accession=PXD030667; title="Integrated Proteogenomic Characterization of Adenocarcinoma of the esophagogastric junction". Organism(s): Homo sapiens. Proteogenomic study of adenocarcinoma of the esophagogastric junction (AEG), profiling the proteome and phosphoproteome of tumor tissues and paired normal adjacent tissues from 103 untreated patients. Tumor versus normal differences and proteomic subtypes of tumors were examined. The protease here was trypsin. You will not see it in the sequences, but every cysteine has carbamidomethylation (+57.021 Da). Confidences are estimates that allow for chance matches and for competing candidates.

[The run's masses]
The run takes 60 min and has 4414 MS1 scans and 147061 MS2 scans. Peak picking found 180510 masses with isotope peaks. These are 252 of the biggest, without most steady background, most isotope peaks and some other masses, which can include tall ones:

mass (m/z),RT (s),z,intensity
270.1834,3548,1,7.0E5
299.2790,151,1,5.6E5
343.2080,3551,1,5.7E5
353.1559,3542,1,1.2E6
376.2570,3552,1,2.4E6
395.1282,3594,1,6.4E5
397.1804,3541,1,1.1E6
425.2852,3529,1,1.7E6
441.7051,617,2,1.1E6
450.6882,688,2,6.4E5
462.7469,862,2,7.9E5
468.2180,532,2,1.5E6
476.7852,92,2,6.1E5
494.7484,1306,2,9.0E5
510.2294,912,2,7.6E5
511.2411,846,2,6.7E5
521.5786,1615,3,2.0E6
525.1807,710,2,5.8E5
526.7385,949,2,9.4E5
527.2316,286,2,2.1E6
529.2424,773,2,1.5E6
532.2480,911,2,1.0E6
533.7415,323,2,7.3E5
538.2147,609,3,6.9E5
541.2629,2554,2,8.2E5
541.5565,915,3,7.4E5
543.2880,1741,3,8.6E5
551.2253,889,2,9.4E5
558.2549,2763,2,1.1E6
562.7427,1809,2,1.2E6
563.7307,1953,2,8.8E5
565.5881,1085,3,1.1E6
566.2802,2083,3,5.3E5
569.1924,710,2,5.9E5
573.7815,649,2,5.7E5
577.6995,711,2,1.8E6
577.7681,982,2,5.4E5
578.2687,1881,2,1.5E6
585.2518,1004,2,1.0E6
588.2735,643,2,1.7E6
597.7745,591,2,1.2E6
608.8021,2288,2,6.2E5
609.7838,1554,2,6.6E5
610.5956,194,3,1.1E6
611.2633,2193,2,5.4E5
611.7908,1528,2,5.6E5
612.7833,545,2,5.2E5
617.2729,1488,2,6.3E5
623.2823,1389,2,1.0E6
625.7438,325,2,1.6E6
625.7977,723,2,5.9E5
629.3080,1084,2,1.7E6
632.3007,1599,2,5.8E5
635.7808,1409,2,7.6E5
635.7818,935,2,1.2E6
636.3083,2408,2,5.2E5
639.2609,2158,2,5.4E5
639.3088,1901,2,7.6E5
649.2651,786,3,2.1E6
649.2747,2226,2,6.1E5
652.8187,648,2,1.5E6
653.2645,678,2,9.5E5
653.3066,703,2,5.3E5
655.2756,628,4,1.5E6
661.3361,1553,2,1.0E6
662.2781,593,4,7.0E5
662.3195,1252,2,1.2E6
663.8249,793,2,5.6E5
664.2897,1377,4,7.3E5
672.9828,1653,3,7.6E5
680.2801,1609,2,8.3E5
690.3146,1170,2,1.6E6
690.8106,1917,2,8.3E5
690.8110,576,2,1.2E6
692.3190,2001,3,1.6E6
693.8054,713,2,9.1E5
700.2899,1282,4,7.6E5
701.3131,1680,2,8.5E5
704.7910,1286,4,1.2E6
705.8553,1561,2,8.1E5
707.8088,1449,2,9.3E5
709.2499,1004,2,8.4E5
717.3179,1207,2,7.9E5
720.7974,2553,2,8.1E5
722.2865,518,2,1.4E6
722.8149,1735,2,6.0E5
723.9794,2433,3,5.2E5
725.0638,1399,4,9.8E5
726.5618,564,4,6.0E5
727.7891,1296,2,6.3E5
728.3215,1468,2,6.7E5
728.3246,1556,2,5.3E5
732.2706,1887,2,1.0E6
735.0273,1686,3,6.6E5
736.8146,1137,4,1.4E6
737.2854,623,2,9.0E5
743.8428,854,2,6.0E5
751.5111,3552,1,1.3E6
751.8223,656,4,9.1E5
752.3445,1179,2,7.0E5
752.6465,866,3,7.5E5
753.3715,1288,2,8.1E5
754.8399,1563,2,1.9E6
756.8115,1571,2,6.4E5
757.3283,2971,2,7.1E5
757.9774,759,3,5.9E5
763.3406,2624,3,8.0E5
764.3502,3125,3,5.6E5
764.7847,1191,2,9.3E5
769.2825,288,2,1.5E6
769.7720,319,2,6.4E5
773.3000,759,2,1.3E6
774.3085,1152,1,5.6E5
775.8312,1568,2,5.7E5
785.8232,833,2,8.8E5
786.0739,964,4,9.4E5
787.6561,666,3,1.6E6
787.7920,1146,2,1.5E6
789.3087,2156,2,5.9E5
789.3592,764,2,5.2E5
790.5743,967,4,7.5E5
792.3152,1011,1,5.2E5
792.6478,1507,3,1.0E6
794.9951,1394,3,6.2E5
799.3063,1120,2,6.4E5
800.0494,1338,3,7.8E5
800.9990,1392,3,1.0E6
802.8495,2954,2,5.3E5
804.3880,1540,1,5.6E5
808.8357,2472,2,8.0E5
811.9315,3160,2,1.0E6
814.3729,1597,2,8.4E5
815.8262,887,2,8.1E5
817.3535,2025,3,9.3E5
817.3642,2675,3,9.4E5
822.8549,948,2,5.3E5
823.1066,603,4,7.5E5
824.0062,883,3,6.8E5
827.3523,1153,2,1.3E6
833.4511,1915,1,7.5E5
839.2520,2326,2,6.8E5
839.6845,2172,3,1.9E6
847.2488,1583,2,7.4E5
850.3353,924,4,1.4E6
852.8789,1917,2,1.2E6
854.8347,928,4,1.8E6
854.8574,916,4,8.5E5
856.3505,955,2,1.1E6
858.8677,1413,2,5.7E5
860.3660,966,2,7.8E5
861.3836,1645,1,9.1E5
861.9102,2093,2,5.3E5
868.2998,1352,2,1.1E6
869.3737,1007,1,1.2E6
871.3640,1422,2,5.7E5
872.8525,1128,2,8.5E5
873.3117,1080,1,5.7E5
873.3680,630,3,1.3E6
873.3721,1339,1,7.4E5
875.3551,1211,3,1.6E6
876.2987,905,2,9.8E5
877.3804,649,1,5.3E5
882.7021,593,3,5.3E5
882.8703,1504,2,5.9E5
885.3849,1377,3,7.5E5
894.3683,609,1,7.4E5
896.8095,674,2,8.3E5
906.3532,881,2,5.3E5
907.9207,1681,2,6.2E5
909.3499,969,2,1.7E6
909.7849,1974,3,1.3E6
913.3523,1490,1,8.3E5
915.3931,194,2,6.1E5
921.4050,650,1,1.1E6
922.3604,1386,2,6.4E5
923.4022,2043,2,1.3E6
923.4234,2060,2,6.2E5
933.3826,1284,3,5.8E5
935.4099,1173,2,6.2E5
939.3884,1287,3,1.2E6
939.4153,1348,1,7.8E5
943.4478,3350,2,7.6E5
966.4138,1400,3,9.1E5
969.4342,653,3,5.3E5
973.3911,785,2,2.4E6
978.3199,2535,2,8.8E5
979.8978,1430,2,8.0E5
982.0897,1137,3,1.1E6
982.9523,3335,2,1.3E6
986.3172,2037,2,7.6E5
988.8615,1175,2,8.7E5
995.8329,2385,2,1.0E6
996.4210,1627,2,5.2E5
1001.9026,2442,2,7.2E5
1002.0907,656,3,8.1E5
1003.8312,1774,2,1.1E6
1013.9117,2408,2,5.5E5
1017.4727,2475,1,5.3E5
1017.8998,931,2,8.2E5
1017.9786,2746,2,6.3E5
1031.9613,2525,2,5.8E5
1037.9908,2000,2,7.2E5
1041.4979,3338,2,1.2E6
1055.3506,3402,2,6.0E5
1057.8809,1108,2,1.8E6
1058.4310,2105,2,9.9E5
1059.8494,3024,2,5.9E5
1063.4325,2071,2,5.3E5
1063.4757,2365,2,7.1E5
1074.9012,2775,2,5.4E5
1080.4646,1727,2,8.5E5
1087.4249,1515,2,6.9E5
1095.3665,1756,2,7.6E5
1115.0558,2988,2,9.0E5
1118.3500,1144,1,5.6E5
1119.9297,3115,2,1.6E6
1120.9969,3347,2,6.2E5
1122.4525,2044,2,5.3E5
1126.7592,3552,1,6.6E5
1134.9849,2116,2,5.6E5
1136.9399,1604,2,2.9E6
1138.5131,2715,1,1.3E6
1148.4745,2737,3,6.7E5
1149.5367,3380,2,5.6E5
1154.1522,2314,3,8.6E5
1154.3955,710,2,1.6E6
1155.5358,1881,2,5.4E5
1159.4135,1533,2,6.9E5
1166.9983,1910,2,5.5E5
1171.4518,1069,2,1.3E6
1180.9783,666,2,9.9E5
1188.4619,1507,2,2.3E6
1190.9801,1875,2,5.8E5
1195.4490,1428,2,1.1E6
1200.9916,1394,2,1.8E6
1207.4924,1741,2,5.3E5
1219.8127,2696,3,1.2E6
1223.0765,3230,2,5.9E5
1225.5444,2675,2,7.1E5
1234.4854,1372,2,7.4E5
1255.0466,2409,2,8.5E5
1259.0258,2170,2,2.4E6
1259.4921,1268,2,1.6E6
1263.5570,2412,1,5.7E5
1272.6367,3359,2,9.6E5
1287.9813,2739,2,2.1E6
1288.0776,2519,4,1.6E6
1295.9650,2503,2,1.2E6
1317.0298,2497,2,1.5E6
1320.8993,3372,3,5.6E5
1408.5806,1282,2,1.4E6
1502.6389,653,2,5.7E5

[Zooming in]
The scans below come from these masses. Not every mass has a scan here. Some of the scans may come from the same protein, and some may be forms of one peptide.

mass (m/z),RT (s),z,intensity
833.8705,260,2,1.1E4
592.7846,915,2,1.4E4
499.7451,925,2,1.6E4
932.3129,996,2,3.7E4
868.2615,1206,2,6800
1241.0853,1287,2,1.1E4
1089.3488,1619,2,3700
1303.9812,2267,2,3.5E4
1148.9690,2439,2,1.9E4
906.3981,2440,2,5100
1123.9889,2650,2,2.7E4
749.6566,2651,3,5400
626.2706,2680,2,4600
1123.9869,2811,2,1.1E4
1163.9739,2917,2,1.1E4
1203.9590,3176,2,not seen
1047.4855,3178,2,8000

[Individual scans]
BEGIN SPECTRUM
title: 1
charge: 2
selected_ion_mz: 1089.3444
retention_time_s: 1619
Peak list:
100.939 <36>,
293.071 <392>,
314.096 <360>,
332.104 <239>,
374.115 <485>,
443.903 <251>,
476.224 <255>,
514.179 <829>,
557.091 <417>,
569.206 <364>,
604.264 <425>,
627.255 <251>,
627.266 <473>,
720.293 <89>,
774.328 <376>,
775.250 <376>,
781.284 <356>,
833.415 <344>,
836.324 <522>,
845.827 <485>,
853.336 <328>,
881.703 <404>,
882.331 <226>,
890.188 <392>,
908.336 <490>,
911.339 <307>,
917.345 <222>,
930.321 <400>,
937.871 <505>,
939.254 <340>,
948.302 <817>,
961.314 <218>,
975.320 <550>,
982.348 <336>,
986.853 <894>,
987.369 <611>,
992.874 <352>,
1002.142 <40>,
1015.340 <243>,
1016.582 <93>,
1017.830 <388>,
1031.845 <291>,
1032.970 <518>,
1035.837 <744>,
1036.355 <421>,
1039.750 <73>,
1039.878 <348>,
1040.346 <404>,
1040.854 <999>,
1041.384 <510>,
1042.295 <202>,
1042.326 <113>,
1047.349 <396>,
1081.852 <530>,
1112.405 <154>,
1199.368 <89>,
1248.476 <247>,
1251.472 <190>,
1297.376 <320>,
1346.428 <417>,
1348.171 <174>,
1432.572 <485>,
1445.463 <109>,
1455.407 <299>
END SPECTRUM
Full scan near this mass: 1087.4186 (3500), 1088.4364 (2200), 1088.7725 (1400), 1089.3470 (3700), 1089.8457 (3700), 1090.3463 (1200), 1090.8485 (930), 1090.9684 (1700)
Marked peaks: none
Matches: none found

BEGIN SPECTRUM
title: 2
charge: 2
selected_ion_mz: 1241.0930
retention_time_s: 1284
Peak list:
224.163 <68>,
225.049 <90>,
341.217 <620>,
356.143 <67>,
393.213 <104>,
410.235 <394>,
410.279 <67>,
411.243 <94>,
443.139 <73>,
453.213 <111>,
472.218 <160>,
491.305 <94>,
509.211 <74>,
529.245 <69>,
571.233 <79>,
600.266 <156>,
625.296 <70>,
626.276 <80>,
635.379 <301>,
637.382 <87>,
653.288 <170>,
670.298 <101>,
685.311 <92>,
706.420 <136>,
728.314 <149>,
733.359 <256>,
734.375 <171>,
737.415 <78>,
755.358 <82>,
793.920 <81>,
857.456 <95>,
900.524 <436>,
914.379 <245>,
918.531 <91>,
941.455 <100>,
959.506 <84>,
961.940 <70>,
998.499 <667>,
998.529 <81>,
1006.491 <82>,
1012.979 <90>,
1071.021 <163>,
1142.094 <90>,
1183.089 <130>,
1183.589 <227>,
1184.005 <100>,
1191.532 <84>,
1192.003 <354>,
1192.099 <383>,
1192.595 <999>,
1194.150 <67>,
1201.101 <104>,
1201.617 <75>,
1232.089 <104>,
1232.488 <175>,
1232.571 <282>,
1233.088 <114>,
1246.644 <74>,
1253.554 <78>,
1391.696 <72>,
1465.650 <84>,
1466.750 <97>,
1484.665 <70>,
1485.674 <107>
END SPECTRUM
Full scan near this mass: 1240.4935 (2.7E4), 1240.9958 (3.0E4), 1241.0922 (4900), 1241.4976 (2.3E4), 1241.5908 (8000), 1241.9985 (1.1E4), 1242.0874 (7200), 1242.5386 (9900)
Marked peaks:
mz,ion
341.217,y3
733.359,y6
998.499,y9
941.455,y19++
600.266,b6
728.314,b8
914.379,b10
410.235,y4-H3PO4
635.379,y6-H3PO4
706.420,y7-H3PO4
900.524,y9-H3PO4
453.213,b5-H2O
653.288,b7-H2O
1465.650,b16-H2O
1192.099,precursor-H3PO4++
1232.089,precursor-H2O++
1232.571,precursor-NH3++
1192.595,precursor-H3PO4++ M+1
Matches:
  EAAAQEAGADTPGKGEPPAPKS[Phospho]PPK, 90%
Source protein: Formin-like protein 1 (FMNL1, O95466)

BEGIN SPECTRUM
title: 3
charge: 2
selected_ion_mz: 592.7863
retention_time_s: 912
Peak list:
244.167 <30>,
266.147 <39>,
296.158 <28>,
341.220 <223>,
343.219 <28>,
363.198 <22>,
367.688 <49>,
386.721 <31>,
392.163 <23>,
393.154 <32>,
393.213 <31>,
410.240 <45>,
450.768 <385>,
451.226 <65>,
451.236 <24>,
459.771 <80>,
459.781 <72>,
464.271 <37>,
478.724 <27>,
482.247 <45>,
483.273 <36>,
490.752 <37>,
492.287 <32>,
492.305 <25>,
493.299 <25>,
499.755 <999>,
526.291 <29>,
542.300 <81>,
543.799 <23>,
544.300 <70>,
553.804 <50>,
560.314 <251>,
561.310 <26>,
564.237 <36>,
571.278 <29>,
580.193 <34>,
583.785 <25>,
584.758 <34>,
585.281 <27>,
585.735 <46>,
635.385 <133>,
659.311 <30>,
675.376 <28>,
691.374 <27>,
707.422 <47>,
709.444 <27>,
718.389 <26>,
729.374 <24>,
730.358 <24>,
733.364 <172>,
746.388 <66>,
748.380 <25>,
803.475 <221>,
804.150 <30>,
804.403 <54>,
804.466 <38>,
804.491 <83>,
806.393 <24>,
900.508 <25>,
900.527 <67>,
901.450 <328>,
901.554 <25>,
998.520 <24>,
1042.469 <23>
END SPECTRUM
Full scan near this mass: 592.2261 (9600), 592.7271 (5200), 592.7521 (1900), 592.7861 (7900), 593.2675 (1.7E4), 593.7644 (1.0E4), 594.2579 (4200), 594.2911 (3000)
Against scan 2, this peptide measures about 1296.61 Da lighter. Shared peaks include that scan's y3, y6 and y9.
Marked peaks:
mz,ion
244.167,y2
341.220,y3
733.364,y6
804.403,y7
901.450,y8
451.236,y8++
998.520,y9
499.755,y9++
410.240,y4-H3PO4
635.385,y6-H3PO4
803.475,y8-H3PO4
900.527,y9-H3PO4
450.768,y9-H3PO4++
490.752,y9-H2O++
746.388,b8-H3PO4
543.799,precursor-H3PO4++
583.785,precursor-H2O++
393.154,PKS[Phospho] internal
Matches:
  GEPPAPKS[Phospho]PPK, 99%
Source protein: Formin-like protein 1 (FMNL1, O95466)

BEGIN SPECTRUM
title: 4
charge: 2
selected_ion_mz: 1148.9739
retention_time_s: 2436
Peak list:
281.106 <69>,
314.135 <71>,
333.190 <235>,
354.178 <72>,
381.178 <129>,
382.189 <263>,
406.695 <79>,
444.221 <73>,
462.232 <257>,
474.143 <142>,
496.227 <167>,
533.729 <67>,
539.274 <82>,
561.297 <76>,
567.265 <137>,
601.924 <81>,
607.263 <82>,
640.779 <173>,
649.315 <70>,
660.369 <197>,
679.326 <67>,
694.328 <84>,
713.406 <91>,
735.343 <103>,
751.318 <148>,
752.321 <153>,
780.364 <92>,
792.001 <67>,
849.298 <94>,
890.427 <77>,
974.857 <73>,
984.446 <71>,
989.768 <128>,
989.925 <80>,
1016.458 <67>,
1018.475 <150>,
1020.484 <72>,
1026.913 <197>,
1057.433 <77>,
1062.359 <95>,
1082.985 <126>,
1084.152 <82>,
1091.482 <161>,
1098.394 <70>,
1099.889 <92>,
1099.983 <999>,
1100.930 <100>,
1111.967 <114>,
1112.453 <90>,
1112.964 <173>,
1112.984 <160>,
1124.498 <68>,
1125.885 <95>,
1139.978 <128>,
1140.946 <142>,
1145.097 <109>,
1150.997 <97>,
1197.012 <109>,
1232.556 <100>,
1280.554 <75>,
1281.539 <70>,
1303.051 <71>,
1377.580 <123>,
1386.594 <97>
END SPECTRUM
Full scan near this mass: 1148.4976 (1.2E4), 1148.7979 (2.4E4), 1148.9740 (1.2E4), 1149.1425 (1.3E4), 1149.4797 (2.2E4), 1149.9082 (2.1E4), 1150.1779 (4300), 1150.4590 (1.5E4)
Marked peaks:
mz,ion
333.190,y2
462.232,y3
561.297,y4
660.369,y5
890.427,y7
1018.475,y8
1232.556,y10
1026.913,y17++
382.189,b3
496.227,b4
567.265,b5
849.298,b7
444.221,y3-H2O
751.318,b7-H3PO4
533.729,b10-H3PO4++
539.274,a5
1099.983,precursor-H3PO4++
1139.978,precursor-H2O++
474.143,DQDD internal
Matches:
  LMHNAS[Phospho]DSEVDQDDVVEWK, 85%
  LMHNASDS[Phospho]EVDQDDVVEWK, 15%
The fragments leave the site open.
Source protein: Activity-dependent neuroprotector homeobox protein (ADNP, Q9H2P0)

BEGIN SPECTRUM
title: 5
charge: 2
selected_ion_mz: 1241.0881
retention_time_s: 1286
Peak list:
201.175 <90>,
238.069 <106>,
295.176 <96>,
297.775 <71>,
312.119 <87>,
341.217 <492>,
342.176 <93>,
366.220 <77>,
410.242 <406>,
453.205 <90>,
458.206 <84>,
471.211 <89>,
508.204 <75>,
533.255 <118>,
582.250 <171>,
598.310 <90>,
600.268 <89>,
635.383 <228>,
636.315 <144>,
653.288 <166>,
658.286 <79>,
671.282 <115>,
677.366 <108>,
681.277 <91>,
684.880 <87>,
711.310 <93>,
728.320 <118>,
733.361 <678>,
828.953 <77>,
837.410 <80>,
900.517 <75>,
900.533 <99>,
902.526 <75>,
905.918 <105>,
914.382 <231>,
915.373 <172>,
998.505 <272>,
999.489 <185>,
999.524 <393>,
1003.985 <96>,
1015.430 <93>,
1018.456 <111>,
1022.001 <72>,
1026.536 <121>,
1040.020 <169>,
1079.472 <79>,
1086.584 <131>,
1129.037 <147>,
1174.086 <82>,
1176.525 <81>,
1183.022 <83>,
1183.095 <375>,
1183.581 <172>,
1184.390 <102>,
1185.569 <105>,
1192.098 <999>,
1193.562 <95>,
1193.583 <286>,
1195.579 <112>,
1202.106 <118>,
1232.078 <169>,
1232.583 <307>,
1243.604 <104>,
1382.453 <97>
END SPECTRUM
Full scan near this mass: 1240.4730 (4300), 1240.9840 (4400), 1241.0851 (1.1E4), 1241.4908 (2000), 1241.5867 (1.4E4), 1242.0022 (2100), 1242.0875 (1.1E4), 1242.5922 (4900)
The same precursor as scan 2 and at about the same time. Recurring here: scan 2's b6, b8, b10, y3, y6 and y9.
Marked peaks:
mz,ion
341.217,y3
636.315,y5
733.361,y6
998.505,y9
471.211,b5
600.268,b6
728.320,b8
914.382,b10
1015.430,b11
410.242,y4-H3PO4
635.383,y6-H3PO4
900.533,y9-H3PO4
1086.584,y11-H3PO4
684.880,y14-H3PO4++
453.205,b5-H2O
582.250,b6-H2O
653.288,b7-H2O
1022.001,b22-H3PO4++
1192.098,precursor-H3PO4++
1232.078,precursor-H2O++
1232.583,precursor-NH3++
342.176,AAAQ internal
Matches:
  EAAAQEAGADTPGKGEPPAPKS[Phospho]PPK, 90%
Source protein: Formin-like protein 1 (FMNL1, O95466)

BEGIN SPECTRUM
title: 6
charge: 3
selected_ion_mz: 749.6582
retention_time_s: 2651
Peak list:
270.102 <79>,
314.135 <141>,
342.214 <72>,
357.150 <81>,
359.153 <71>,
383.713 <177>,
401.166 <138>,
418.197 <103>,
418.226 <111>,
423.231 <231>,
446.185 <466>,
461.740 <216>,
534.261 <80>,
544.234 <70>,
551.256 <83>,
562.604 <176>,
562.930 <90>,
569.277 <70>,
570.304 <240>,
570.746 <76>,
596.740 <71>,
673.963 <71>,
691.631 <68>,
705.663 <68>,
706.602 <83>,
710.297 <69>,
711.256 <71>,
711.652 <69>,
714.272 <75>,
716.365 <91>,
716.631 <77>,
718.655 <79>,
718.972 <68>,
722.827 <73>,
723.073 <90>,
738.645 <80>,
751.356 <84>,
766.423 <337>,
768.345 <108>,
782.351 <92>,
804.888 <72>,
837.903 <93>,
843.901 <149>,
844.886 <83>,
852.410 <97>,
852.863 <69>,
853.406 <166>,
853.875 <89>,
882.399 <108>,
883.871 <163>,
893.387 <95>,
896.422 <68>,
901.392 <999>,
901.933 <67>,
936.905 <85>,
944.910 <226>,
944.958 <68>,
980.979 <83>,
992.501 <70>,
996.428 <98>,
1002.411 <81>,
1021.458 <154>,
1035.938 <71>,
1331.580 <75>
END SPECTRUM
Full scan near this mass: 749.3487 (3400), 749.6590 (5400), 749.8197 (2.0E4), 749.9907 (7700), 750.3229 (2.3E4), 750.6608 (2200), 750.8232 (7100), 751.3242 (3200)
Marked peaks:
mz,ion
423.231,y3
570.304,y4
766.423,y6
383.713,y6++
852.863,y15++
901.392,y16++
944.910,y17++
359.153,b4
446.185,b5
768.345,b8
882.399,b9
996.428,b10
418.226,y7-H3PO4++
461.740,y8-H3PO4++
852.410,y16-H3PO4++
1035.938,y19-H2O++
357.150,QNN internal
551.256,PPQNN internal
Matches:
  GTEASPPQNNSGSSS[Phospho]PVFTFR, 95%
Source protein: Calmodulin-regulated spectrin-associated protein 3 (CAMSAP3, Q9P1Y5)

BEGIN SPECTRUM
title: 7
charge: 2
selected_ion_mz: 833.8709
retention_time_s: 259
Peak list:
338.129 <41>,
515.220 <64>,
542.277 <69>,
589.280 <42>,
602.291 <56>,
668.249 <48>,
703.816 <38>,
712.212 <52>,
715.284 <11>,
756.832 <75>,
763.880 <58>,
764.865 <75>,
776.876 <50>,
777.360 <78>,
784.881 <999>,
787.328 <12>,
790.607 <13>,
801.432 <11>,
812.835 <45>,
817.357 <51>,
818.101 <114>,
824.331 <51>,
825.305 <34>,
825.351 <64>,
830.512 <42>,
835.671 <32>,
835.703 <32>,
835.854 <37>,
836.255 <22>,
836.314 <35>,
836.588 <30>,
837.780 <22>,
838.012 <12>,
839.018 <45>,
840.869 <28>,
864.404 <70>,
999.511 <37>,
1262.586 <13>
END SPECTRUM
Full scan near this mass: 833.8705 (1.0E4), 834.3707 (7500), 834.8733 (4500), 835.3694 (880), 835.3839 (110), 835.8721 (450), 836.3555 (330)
Marked peaks:
mz,ion
602.291,y6
999.511,y10
668.249,b5
824.331,b6
784.881,precursor-H3PO4++
825.351,precursor-NH3++
Matches:
  RTS[Phospho]NERPGSGQGQGR, 35%
  RT[Phospho]SNERPGSGQGQGR, 20%
The fragments leave the site open.
Source protein: Smad nuclear-interacting protein 1 (SNIP1, Q8TAD8), if the peptide is right

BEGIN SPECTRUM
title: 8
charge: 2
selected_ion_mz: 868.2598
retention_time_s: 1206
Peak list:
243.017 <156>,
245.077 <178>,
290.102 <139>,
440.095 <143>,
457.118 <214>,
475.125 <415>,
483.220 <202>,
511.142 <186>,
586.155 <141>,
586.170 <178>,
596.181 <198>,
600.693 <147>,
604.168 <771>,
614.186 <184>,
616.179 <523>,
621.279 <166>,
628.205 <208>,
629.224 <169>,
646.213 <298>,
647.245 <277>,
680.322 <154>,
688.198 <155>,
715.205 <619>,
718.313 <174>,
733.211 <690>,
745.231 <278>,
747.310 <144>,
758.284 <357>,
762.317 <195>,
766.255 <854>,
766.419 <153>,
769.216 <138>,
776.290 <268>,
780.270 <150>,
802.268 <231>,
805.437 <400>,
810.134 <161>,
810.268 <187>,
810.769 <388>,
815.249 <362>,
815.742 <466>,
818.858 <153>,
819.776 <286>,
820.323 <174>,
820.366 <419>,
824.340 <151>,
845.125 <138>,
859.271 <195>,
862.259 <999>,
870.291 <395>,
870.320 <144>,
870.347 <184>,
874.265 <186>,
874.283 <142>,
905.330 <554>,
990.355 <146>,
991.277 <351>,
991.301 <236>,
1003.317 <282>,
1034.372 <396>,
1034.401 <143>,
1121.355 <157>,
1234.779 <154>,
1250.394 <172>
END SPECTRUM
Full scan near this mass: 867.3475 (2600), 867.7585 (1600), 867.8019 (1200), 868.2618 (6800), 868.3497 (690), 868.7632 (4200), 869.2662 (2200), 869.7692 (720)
Marked peaks:
mz,ion
616.179,y5
745.231,y6
874.265,y7
1003.317,y8
475.125,b4
604.168,b5
733.211,b6
862.259,b7
991.301,b8
290.102,y3-H3PO4
647.245,y6-H3PO4
776.290,y7-H3PO4
905.330,y8-H3PO4
1034.372,y9-H3PO4
457.118,b4-H2O
586.170,b5-H2O
715.205,b6-H2O
859.271,precursor-H2O++
245.077,DE internal
Matches:
  DDEDEEEEEEVSDS[Phospho], 70%
  DDEDEEEEEEVS[Phospho]DS, 30%
The fragments leave the site open.
Source protein: Smad nuclear-interacting protein 1 (SNIP1, Q8TAD8)

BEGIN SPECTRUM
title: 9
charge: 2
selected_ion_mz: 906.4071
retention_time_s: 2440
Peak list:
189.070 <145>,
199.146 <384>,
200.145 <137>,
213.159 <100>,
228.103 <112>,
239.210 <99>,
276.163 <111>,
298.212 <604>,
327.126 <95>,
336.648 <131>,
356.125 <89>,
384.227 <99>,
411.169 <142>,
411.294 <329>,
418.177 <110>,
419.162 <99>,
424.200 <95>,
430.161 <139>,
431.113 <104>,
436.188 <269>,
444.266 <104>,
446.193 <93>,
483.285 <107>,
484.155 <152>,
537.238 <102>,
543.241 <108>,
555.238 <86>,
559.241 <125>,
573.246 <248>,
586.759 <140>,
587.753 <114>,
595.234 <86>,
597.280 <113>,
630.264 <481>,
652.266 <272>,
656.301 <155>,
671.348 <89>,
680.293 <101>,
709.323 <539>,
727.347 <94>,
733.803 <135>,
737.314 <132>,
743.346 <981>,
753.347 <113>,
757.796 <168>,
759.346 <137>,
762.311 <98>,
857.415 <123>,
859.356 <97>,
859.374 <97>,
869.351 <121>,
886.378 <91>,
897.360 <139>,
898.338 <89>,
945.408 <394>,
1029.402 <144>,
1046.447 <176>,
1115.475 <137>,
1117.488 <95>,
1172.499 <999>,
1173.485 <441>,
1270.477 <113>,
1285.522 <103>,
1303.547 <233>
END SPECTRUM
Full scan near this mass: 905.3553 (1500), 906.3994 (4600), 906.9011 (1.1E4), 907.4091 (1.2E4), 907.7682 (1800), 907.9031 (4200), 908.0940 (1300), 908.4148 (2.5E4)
Marked peaks:
mz,ion
436.188,y3
573.246,y4
630.264,y5
743.346,y6
945.408,y8
1046.447,y9
1270.477,y11
757.796,y13++
199.146,b2
298.212,b3
411.294,b4
418.177,y3-H2O
419.162,y3-NH3
555.238,y4-H2O
1115.475,y10-H3PO4
1172.499,y11-H3PO4
586.759,y11-H3PO4++
1303.547,y12-H3PO4
652.266,y12-H3PO4++
857.415,precursor-H3PO4++
189.070,MG internal
213.159,VL internal
Matches:
  VVVLMGS[Phospho]TSDLGHCEK, 95%
Source protein: Bifunctional phosphoribosylaminoimidazole carboxylase/phosphoribosylaminoimidazole succinocarboxamide synthetase (PAICS, P22234)

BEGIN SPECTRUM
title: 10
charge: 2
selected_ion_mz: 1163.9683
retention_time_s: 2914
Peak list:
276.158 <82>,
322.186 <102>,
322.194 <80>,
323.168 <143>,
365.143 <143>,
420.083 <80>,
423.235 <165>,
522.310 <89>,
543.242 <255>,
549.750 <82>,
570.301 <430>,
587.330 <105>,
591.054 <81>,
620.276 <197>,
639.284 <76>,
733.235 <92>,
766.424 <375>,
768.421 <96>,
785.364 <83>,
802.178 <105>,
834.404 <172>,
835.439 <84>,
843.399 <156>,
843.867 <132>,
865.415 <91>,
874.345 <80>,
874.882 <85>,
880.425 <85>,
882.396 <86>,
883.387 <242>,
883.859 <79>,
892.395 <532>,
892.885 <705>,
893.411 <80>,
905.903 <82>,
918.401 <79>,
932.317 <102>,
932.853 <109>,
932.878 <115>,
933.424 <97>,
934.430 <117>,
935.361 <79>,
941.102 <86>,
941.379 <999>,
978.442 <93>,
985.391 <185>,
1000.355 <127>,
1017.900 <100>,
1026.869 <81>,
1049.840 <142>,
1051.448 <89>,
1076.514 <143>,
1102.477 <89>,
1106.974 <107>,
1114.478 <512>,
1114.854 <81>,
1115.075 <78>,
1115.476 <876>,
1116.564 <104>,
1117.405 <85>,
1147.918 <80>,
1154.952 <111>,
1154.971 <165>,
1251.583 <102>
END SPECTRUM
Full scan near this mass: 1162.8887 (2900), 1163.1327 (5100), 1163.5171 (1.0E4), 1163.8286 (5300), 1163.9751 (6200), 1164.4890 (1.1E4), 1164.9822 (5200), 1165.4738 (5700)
Compared with scan 6, the neutral mass is about 79.97 Da heavier. The peaks in common include that scan's b9, y3, y4 and y6. Shifted by that mass, divided by the ion's charge: that scan's y16++ to 941.379.
Marked peaks:
mz,ion
322.186,y2
423.235,y3
570.301,y4
766.424,y6
933.424,y7
941.379,y16++
543.242,b6
882.396,b9
835.439,y7-H3PO4
843.867,y15-H3PO4++
883.859,y15-H2O++
892.395,y16-H3PO4++
932.878,y16-NH3++
1154.971,precursor-H2O++
Matches:
  GTEASPPQNNS[Phospho]GSSS[Phospho]PVFTFR, 55%
  GTEASPPQNNSGS[Phospho]SS[Phospho]PVFTFR, 20%
  GTEASPPQNNSGSS[Phospho]S[Phospho]PVFTFR, 10%
The fragments leave the site open.
Source protein: Calmodulin-regulated spectrin-associated protein 3 (CAMSAP3, Q9P1Y5)

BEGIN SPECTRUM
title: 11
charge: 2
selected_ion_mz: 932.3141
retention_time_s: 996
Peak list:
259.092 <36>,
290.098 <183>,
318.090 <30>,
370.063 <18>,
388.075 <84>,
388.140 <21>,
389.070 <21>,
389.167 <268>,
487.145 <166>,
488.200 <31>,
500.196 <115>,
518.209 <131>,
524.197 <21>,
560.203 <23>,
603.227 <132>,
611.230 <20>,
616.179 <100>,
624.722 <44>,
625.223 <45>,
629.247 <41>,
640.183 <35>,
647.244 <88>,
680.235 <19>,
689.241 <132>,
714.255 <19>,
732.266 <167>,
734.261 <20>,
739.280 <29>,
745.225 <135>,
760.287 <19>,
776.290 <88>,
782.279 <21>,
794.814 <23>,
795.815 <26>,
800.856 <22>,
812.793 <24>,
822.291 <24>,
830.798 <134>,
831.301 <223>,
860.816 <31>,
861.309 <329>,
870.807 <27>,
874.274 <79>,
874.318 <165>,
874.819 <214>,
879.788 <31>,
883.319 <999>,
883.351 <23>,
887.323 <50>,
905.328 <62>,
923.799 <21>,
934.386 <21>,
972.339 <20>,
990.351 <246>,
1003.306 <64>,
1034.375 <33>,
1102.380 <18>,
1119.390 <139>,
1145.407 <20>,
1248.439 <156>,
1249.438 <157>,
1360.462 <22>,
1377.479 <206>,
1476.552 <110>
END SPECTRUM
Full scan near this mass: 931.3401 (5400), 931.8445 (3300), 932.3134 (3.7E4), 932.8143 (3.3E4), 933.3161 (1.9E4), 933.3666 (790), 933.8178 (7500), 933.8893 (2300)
Marked peaks:
mz,ion
388.075,y3
487.145,y4
616.179,y5
745.225,y6
874.274,y7
1003.306,y8
488.200,b4
603.227,b5
732.266,b6
861.309,b7
990.351,b8
1119.390,b9
560.203,b9++
1248.439,b10
624.722,b10++
1377.479,b11
689.241,b11++
1476.552,b12
290.098,y3-H3PO4
370.063,y3-H2O
389.167,y4-H3PO4
518.209,y5-H3PO4
647.244,y6-H3PO4
776.290,y7-H3PO4
905.328,y8-H3PO4
1034.375,y9-H3PO4
714.255,b6-H2O
972.339,b8-H2O
1102.380,b9-NH3
1360.462,b11-NH3
680.235,b11-H2O++
830.798,b14-H2O++
831.301,b14-NH3++
883.319,precursor-H3PO4++
923.799,precursor-NH3++
259.092,EE internal
625.223,b10++ M+1
1249.438,b10 M+1
Matches:
  KDDEDEEEEEEVSDS[Phospho], 90%
  KDDEDEEEEEEVS[Phospho]DS, 10%
The fragments leave the site open.
Source protein: Smad nuclear-interacting protein 1 (SNIP1, Q8TAD8)

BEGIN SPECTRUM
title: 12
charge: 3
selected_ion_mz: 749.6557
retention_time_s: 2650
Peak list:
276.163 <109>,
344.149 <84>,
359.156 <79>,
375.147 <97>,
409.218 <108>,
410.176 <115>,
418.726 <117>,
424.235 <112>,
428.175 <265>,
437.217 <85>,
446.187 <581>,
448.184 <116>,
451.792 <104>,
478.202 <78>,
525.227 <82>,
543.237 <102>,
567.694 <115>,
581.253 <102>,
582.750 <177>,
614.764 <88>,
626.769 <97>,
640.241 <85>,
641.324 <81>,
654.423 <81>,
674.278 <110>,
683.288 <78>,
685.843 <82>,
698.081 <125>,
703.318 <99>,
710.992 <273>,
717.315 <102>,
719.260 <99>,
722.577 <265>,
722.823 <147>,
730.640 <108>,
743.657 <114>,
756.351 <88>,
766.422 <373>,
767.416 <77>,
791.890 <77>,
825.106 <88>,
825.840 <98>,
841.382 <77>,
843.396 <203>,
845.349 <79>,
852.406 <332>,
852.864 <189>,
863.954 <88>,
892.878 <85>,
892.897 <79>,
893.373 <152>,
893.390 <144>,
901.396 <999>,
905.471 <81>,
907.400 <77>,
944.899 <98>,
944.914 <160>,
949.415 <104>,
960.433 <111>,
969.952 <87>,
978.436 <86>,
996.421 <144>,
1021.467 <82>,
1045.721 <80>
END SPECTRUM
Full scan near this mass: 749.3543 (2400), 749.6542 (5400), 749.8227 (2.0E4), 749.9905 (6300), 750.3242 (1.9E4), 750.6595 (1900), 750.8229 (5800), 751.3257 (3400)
Same precursor as scan 6 and at about the same time. Recurring here: scan 6's b4, b5, b10, y6, y15++, y16++ and y17++.
Marked peaks:
mz,ion
766.422,y6
582.750,y10++
683.288,y12++
852.864,y15++
901.396,y16++
944.914,y17++
359.156,b4
446.187,b5
543.237,b6
996.421,b10
674.278,y12-H2O++
852.406,y16-H3PO4++
892.878,y16-NH3++
428.175,b5-H2O
525.227,b6-H2O
978.436,b10-H2O
743.657,precursor-H2O+++
893.373,y16-NH3++ M+1
Matches:
  GTEASPPQNNSGSSS[Phospho]PVFTFR, 60%
  GTEASPPQNNSGS[Phospho]SSPVFTFR, 15%
  GTEASPPQNNSGSS[Phospho]SPVFTFR, 10%
The fragments leave the site open.
Source protein: Calmodulin-regulated spectrin-associated protein 3 (CAMSAP3, Q9P1Y5)

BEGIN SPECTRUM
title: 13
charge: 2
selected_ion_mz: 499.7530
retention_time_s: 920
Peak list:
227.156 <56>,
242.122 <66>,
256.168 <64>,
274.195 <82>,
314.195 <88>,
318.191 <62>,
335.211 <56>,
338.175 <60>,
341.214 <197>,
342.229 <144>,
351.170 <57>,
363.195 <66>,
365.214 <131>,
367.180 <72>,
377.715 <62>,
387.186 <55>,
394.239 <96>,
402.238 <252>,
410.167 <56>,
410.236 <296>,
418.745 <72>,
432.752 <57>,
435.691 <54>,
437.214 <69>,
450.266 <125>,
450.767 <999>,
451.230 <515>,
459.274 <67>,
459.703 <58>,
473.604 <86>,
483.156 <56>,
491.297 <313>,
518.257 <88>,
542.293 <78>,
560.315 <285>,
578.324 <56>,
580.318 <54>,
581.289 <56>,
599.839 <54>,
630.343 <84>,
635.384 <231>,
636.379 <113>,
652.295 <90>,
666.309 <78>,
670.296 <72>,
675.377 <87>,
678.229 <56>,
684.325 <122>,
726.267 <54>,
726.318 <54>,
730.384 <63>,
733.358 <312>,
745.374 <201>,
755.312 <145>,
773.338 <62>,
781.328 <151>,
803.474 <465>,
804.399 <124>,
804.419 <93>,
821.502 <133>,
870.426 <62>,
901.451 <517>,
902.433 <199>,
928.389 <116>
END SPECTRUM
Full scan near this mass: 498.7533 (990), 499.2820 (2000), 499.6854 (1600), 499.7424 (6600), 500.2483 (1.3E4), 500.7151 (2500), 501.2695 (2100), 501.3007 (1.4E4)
Compared with scan 3, the neutral mass is about 186.07 Da lighter. The peaks in common include that scan's y3, y6, y7, y8 and y8++.
Marked peaks:
mz,ion
341.214,y3
733.358,y6
367.180,y6++
804.399,y7
901.451,y8
451.230,y8++
491.297,b5
410.236,y4-H3PO4
635.384,y6-H3PO4
318.191,y6-H3PO4++
803.474,y8-H3PO4
402.238,y8-H3PO4++
560.315,b6-H3PO4
377.715,b8-H3PO4++
450.767,precursor-H3PO4++
Matches:
  PPAPKS[Phospho]PPK, 99%
Source protein: Formin-like protein 1 (FMNL1, O95466)

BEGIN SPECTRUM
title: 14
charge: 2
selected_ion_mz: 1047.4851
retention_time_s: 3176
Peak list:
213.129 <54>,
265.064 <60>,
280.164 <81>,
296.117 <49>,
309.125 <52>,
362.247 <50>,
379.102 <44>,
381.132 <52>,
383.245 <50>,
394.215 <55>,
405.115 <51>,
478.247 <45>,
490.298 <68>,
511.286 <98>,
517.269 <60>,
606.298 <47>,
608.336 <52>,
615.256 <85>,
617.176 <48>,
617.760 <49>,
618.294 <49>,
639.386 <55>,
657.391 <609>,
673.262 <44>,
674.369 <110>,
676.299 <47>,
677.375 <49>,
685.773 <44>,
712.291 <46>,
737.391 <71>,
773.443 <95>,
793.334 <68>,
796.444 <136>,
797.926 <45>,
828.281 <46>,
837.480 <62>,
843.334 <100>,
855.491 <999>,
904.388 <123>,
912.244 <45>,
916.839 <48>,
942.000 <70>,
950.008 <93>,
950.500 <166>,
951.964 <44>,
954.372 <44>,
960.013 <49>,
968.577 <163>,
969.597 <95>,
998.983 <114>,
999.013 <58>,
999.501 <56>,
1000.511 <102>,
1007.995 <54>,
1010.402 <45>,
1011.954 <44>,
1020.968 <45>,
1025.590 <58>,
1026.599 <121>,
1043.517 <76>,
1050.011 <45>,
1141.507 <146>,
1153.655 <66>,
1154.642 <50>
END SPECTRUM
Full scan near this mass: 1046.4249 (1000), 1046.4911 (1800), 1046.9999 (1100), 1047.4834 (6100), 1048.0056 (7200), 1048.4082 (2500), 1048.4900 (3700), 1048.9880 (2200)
Marked peaks:
mz,ion
657.391,y6
855.491,y8
968.577,y9
1025.590,y10
1153.655,y11
796.444,y15++
639.386,y6-H2O
837.480,y8-H2O
405.115,b4-H3PO4
615.256,b6-H3PO4
843.334,b8-H3PO4
1141.507,b11-H3PO4
511.286,PAQLT internal
608.336,PTPAQL internal
Matches:
  S[Phospho]PAS[Phospho]PLNNQGIPTPAQLTK, 90%
Source protein: BTB/POZ domain-containing protein KCTD1 (KCTD1, Q719H9)

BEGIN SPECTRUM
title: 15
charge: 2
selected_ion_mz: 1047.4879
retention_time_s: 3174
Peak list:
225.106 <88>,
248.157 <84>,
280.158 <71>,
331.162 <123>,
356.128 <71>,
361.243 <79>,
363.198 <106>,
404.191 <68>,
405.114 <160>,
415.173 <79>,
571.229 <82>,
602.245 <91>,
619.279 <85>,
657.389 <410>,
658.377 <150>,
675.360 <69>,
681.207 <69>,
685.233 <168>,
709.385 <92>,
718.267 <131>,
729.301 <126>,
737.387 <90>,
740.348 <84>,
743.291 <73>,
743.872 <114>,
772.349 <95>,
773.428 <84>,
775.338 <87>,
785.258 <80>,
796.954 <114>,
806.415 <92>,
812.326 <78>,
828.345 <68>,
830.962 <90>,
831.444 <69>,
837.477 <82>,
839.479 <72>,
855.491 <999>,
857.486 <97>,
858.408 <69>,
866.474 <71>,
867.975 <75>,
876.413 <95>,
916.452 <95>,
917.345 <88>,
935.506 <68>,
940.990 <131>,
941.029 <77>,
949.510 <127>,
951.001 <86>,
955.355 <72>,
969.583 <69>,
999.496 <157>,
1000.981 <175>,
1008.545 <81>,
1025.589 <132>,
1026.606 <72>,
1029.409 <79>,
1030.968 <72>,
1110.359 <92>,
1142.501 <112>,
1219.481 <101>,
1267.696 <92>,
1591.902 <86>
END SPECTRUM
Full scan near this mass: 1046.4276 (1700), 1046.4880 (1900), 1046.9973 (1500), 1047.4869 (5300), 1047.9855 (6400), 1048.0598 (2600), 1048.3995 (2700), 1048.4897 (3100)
The same precursor as scan 14 and at about the same time. Shared peaks include scan 14's y6, y8 and y10.
Marked peaks:
mz,ion
248.157,y2
361.243,y3
657.389,y6
855.491,y8
1025.589,y10
1267.696,y12
837.477,y8-H2O
866.474,y17-H3PO4++
405.114,b4-H3PO4
729.301,b7-H3PO4
Matches:
  S[Phospho]PAS[Phospho]PLNNQGIPTPAQLTK, 99%
Source protein: BTB/POZ domain-containing protein KCTD1 (KCTD1, Q719H9)

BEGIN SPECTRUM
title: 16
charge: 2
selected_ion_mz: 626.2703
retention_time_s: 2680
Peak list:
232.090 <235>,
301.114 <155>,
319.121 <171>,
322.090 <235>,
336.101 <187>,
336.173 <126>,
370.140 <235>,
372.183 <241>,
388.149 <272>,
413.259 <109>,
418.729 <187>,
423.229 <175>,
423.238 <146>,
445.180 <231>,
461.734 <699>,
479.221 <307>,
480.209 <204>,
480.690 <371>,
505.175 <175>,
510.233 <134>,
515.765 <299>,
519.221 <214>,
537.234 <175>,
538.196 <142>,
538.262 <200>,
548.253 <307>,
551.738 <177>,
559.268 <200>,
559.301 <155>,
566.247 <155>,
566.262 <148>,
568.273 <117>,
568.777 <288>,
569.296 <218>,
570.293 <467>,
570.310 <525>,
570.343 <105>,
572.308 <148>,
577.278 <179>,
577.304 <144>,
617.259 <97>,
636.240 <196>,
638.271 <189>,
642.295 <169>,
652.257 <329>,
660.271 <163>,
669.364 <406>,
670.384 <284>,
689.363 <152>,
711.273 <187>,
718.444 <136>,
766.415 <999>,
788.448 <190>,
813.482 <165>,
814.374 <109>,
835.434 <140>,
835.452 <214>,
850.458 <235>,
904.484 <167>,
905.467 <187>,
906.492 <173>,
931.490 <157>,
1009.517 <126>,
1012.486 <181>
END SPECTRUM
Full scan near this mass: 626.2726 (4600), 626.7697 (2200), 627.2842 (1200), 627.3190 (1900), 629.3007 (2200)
Compared with scan 6, the neutral mass is about 995.43 Da lighter. Recurring here: scan 6's y3, y4 and y6.
Marked peaks:
mz,ion
423.229,y3
570.293,y4
669.364,y5
766.415,y6
232.090,b3
319.121,b4
835.434,y7-H3PO4
461.734,y8-H3PO4++
301.114,b4-H2O
577.278,precursor-H3PO4++
617.259,precursor-H2O++
Matches:
  SGSSS[Phospho]PVFTFR, 95%
Source protein: Calmodulin-regulated spectrin-associated protein 3 (CAMSAP3, Q9P1Y5)

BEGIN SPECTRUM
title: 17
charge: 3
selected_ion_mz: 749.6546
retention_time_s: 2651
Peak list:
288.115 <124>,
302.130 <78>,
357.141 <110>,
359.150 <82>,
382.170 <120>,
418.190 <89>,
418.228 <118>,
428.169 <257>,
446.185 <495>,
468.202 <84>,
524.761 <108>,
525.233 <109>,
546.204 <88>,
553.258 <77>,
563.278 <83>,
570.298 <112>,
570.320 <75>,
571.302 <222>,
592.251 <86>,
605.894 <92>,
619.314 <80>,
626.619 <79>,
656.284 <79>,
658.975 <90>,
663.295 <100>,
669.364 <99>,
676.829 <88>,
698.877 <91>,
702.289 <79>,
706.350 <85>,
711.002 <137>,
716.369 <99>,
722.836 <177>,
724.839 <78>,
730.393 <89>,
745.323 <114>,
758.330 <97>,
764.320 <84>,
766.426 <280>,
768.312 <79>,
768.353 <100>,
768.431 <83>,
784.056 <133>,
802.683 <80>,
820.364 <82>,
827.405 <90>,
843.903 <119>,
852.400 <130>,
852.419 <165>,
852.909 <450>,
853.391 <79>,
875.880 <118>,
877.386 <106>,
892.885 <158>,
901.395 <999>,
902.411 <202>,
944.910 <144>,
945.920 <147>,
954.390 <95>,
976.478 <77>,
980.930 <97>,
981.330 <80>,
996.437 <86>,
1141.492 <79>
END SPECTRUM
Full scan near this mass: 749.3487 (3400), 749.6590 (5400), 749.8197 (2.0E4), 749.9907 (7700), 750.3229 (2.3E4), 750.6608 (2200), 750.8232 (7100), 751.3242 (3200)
Same precursor as scan 6 and at about the same time. Recurring here: scan 6's b4, b5, b8, b10, y4, y6, y16++ and y17++.
Marked peaks:
mz,ion
570.298,y4
669.364,y5
766.426,y6
901.395,y16++
944.910,y17++
288.115,b3
359.150,b4
446.185,b5
768.353,b8
996.437,b10
418.228,y7-H3PO4++
852.419,y16-H3PO4++
892.885,y16-NH3++
428.169,b5-H2O
525.233,b6-H2O
418.190,a5
302.130,TEA internal
Matches:
  GTEASPPQNNSGSSS[Phospho]PVFTFR, 75%
  GTEASPPQNNSGSS[Phospho]SPVFTFR, 10%
The fragments leave the site open.
Source protein: Calmodulin-regulated spectrin-associated protein 3 (CAMSAP3, Q9P1Y5)

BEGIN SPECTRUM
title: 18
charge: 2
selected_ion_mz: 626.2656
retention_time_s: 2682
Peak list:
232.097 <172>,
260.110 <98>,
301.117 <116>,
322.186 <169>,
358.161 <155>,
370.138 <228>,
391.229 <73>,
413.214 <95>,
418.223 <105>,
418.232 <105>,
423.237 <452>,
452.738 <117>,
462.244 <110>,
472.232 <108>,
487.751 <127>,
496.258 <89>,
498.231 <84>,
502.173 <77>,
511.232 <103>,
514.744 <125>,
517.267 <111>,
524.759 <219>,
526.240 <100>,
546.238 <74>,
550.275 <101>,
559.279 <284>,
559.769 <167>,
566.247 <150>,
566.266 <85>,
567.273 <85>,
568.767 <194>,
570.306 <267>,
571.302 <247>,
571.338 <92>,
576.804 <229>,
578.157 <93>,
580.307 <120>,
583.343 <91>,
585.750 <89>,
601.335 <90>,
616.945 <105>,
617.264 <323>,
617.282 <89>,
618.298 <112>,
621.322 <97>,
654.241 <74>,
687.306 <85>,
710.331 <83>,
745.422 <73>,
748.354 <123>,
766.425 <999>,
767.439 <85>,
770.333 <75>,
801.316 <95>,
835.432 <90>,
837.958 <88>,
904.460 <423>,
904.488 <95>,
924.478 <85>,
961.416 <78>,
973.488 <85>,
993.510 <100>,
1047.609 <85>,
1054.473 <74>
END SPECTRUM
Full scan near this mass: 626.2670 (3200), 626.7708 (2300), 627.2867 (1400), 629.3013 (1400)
The same precursor as scan 16 and at about the same time. The peaks in common include scan 16's b3, y3, y4 and y6.
Marked peaks:
mz,ion
322.186,y2
423.237,y3
570.306,y4
766.425,y6
232.097,b3
418.223,y7-H3PO4++
301.117,b4-H2O
617.264,precursor-H2O++
Matches:
  SGSSS[Phospho]PVFTFR, 80%
  SGSS[Phospho]SPVFTFR, 10%
  SGS[Phospho]SSPVFTFR, 5%
The fragments leave the site open.
Source protein: Calmodulin-regulated spectrin-associated protein 3 (CAMSAP3, Q9P1Y5)

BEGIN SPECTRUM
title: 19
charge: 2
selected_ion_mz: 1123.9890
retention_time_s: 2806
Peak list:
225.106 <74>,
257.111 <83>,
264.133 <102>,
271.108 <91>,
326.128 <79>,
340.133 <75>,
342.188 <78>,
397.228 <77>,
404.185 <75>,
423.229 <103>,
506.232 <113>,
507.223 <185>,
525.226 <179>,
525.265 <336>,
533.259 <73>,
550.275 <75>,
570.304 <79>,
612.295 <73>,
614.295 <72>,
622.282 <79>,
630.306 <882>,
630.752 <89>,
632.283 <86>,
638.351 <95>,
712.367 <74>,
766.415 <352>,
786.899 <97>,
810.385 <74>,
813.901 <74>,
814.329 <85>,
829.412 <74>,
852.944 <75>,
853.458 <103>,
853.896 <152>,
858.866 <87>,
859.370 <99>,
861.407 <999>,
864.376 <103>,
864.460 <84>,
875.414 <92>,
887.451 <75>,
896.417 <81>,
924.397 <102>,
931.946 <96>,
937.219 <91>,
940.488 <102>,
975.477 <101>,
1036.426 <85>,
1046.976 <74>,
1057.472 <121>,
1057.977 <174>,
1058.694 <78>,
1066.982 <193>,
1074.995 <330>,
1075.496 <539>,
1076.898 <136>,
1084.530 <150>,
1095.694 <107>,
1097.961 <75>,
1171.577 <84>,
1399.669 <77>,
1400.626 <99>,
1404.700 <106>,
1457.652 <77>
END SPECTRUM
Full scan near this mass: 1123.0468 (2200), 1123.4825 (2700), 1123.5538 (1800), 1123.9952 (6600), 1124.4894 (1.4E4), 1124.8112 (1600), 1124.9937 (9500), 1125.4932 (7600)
Same neutral mass as scan 6, in a different charge state, but 3 min later. A modification may sit on another residue here, which would move the fragments between the two sites. Shared peaks include that scan's y3, y4 and y6.
Marked peaks:
mz,ion
423.229,y3
570.304,y4
766.415,y6
853.458,y7
940.488,y8
1084.530,y10
1171.577,y11
1399.669,y13
861.407,y16++
1036.426,y19-NH3++
525.226,b6-H3PO4
622.282,b7-H3PO4
864.376,b9-H3PO4
1074.995,precursor-H3PO4++
1075.496,precursor-H3PO4++ M+1
Matches:
  GTEAS[Phospho]PPQNNSGSSSPVFTFR, 98%
Source protein: Calmodulin-regulated spectrin-associated protein 3 (CAMSAP3, Q9P1Y5)

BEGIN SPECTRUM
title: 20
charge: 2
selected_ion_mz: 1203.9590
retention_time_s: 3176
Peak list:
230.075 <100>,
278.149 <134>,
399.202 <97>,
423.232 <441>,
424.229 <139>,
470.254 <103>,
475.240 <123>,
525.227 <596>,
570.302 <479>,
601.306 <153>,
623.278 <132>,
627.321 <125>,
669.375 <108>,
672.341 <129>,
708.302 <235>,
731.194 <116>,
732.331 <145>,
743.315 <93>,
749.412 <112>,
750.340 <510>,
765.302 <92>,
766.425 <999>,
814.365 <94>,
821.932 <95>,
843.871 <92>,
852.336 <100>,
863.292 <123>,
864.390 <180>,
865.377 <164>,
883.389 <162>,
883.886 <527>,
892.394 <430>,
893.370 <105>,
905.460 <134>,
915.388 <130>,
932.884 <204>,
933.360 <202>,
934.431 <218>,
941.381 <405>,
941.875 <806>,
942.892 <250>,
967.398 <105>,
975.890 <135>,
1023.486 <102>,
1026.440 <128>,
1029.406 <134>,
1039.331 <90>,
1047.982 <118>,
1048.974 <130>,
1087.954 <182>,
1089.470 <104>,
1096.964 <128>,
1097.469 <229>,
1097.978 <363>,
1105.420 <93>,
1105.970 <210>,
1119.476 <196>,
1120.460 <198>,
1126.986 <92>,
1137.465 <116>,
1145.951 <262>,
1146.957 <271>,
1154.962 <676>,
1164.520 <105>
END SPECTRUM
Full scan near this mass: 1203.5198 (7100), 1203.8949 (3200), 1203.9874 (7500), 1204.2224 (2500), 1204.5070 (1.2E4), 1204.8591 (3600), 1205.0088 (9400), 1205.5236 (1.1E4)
Marked peaks:
mz,ion
423.232,y3
570.302,y4
669.375,y5
766.425,y6
1164.520,y10
941.381,y16++
749.412,y6-NH3
1089.470,y9-H2O
843.871,y15-H3PO4++
892.394,y16-H3PO4++
932.884,y16-NH3++
975.890,y17-H3PO4++
525.227,b6-H3PO4
750.340,b8-H3PO4
864.390,b9-H3PO4
1154.962,precursor-H3PO4++
941.875,y16++ M+1
Matches:
  GTEAS[Phospho]PPQNNS[Phospho]GSSS[Phospho]PVFTFR, 30%
  GTEAS[Phospho]PPQNNSGS[Phospho]SS[Phospho]PVFTFR, 15%
  GTEAS[Phospho]PPQNNSGSS[Phospho]S[Phospho]PVFTFR, 5%
The fragments leave the site open.
Source protein: Calmodulin-regulated spectrin-associated protein 3 (CAMSAP3, Q9P1Y5), if the peptide is right

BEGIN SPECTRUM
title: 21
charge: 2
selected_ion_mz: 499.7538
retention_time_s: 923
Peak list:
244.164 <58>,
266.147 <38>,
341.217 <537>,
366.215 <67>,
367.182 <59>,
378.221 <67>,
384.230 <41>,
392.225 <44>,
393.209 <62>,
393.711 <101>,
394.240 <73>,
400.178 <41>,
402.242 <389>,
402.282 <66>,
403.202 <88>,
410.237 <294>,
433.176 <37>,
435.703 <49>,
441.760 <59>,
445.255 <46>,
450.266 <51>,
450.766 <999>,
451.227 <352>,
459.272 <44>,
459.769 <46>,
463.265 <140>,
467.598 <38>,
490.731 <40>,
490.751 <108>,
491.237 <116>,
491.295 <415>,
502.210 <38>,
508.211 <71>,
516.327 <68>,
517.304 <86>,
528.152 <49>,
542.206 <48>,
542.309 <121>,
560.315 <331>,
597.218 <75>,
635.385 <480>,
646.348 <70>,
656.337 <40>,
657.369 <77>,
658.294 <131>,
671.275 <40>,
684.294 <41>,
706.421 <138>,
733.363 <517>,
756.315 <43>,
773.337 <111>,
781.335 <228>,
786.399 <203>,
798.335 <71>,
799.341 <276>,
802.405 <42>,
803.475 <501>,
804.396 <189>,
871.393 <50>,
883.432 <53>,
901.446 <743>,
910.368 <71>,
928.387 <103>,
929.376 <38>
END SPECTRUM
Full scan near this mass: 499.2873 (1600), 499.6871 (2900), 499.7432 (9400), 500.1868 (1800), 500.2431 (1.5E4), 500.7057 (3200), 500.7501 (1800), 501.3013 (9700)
The same precursor as scan 13 and at about the same time. The peaks in common include scan 13's b5, y3, y6, y6++, y7, y8 and y8++.
Marked peaks:
mz,ion
244.164,y2
341.217,y3
508.211,y4
733.363,y6
367.182,y6++
804.396,y7
901.446,y8
451.227,y8++
266.147,b3
491.295,b5
658.294,b6
410.237,y4-H3PO4
635.385,y6-H3PO4
706.421,y7-H3PO4
786.399,y7-H2O
803.475,y8-H3PO4
883.432,y8-H2O
402.242,y8-H3PO4++
560.315,b6-H3PO4
657.369,b7-H3PO4
450.766,precursor-H3PO4++
490.751,precursor-H2O++
491.237,precursor-NH3++
394.240,PAPK internal
Matches:
  PPAPKS[Phospho]PPK, 99%
Source protein: Formin-like protein 1 (FMNL1, O95466)

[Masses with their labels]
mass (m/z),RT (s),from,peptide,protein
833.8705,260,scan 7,RTS[Phospho]NERPGSGQGQGR (only a guess),"SNIP1, if the peptide is right"
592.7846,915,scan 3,GEPPAPKS[Phospho]PPK,FMNL1
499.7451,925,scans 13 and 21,PPAPKS[Phospho]PPK,FMNL1
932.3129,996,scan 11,KDDEDEEEEEEVSDS[Phospho] (site uncertain),SNIP1
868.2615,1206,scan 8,DDEDEEEEEEVSDS[Phospho] (site uncertain),SNIP1
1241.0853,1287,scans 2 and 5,EAAAQEAGADTPGKGEPPAPKS[Phospho]PPK,FMNL1
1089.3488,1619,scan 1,unassigned,-
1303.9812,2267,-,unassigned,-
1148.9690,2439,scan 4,LMHNAS[Phospho]DSEVDQDDVVEWK (site uncertain),ADNP
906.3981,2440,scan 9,VVVLMGS[Phospho]TSDLGHCEK,PAICS
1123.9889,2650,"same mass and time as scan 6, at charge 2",GTEASPPQNNSGSSS[Phospho]PVFTFR,CAMSAP3
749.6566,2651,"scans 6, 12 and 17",GTEASPPQNNSGSSS[Phospho]PVFTFR,CAMSAP3
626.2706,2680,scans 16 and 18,SGSSS[Phospho]PVFTFR,CAMSAP3
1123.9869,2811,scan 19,GTEAS[Phospho]PPQNNSGSSSPVFTFR,CAMSAP3
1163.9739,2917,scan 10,GTEASPPQNNS[Phospho]GSSS[Phospho]PVFTFR (site uncertain),CAMSAP3
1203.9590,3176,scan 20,GTEAS[Phospho]PPQNNS[Phospho]GSSS[Phospho]PVFTFR (only a guess),"CAMSAP3, if the peptide is right"
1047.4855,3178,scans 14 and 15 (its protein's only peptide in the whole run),S[Phospho]PAS[Phospho]PLNNQGIPTPAQLTK,KCTD1 (rests on one peptide)

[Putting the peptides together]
- Scans 2, 3, 5, 13 and 21: 3 peptides of Formin-like protein 1 (FMNL1, O95466). These scans cover residues 1010-1034 of its 1100 residues.
- Scans 6, 10, 12, 16, 17, 18 and 19: 2 peptides of Calmodulin-regulated spectrin-associated protein 3 (CAMSAP3, Q9P1Y5). These scans cover residues 337-357 of its 1249 residues. Scan 20 may belong here too.
- Scans 8 and 11: 2 peptides of Smad nuclear-interacting protein 1 (SNIP1, Q8TAD8). These scans cover residues 382-396 of its 396 residues. Scan 7 may belong here too.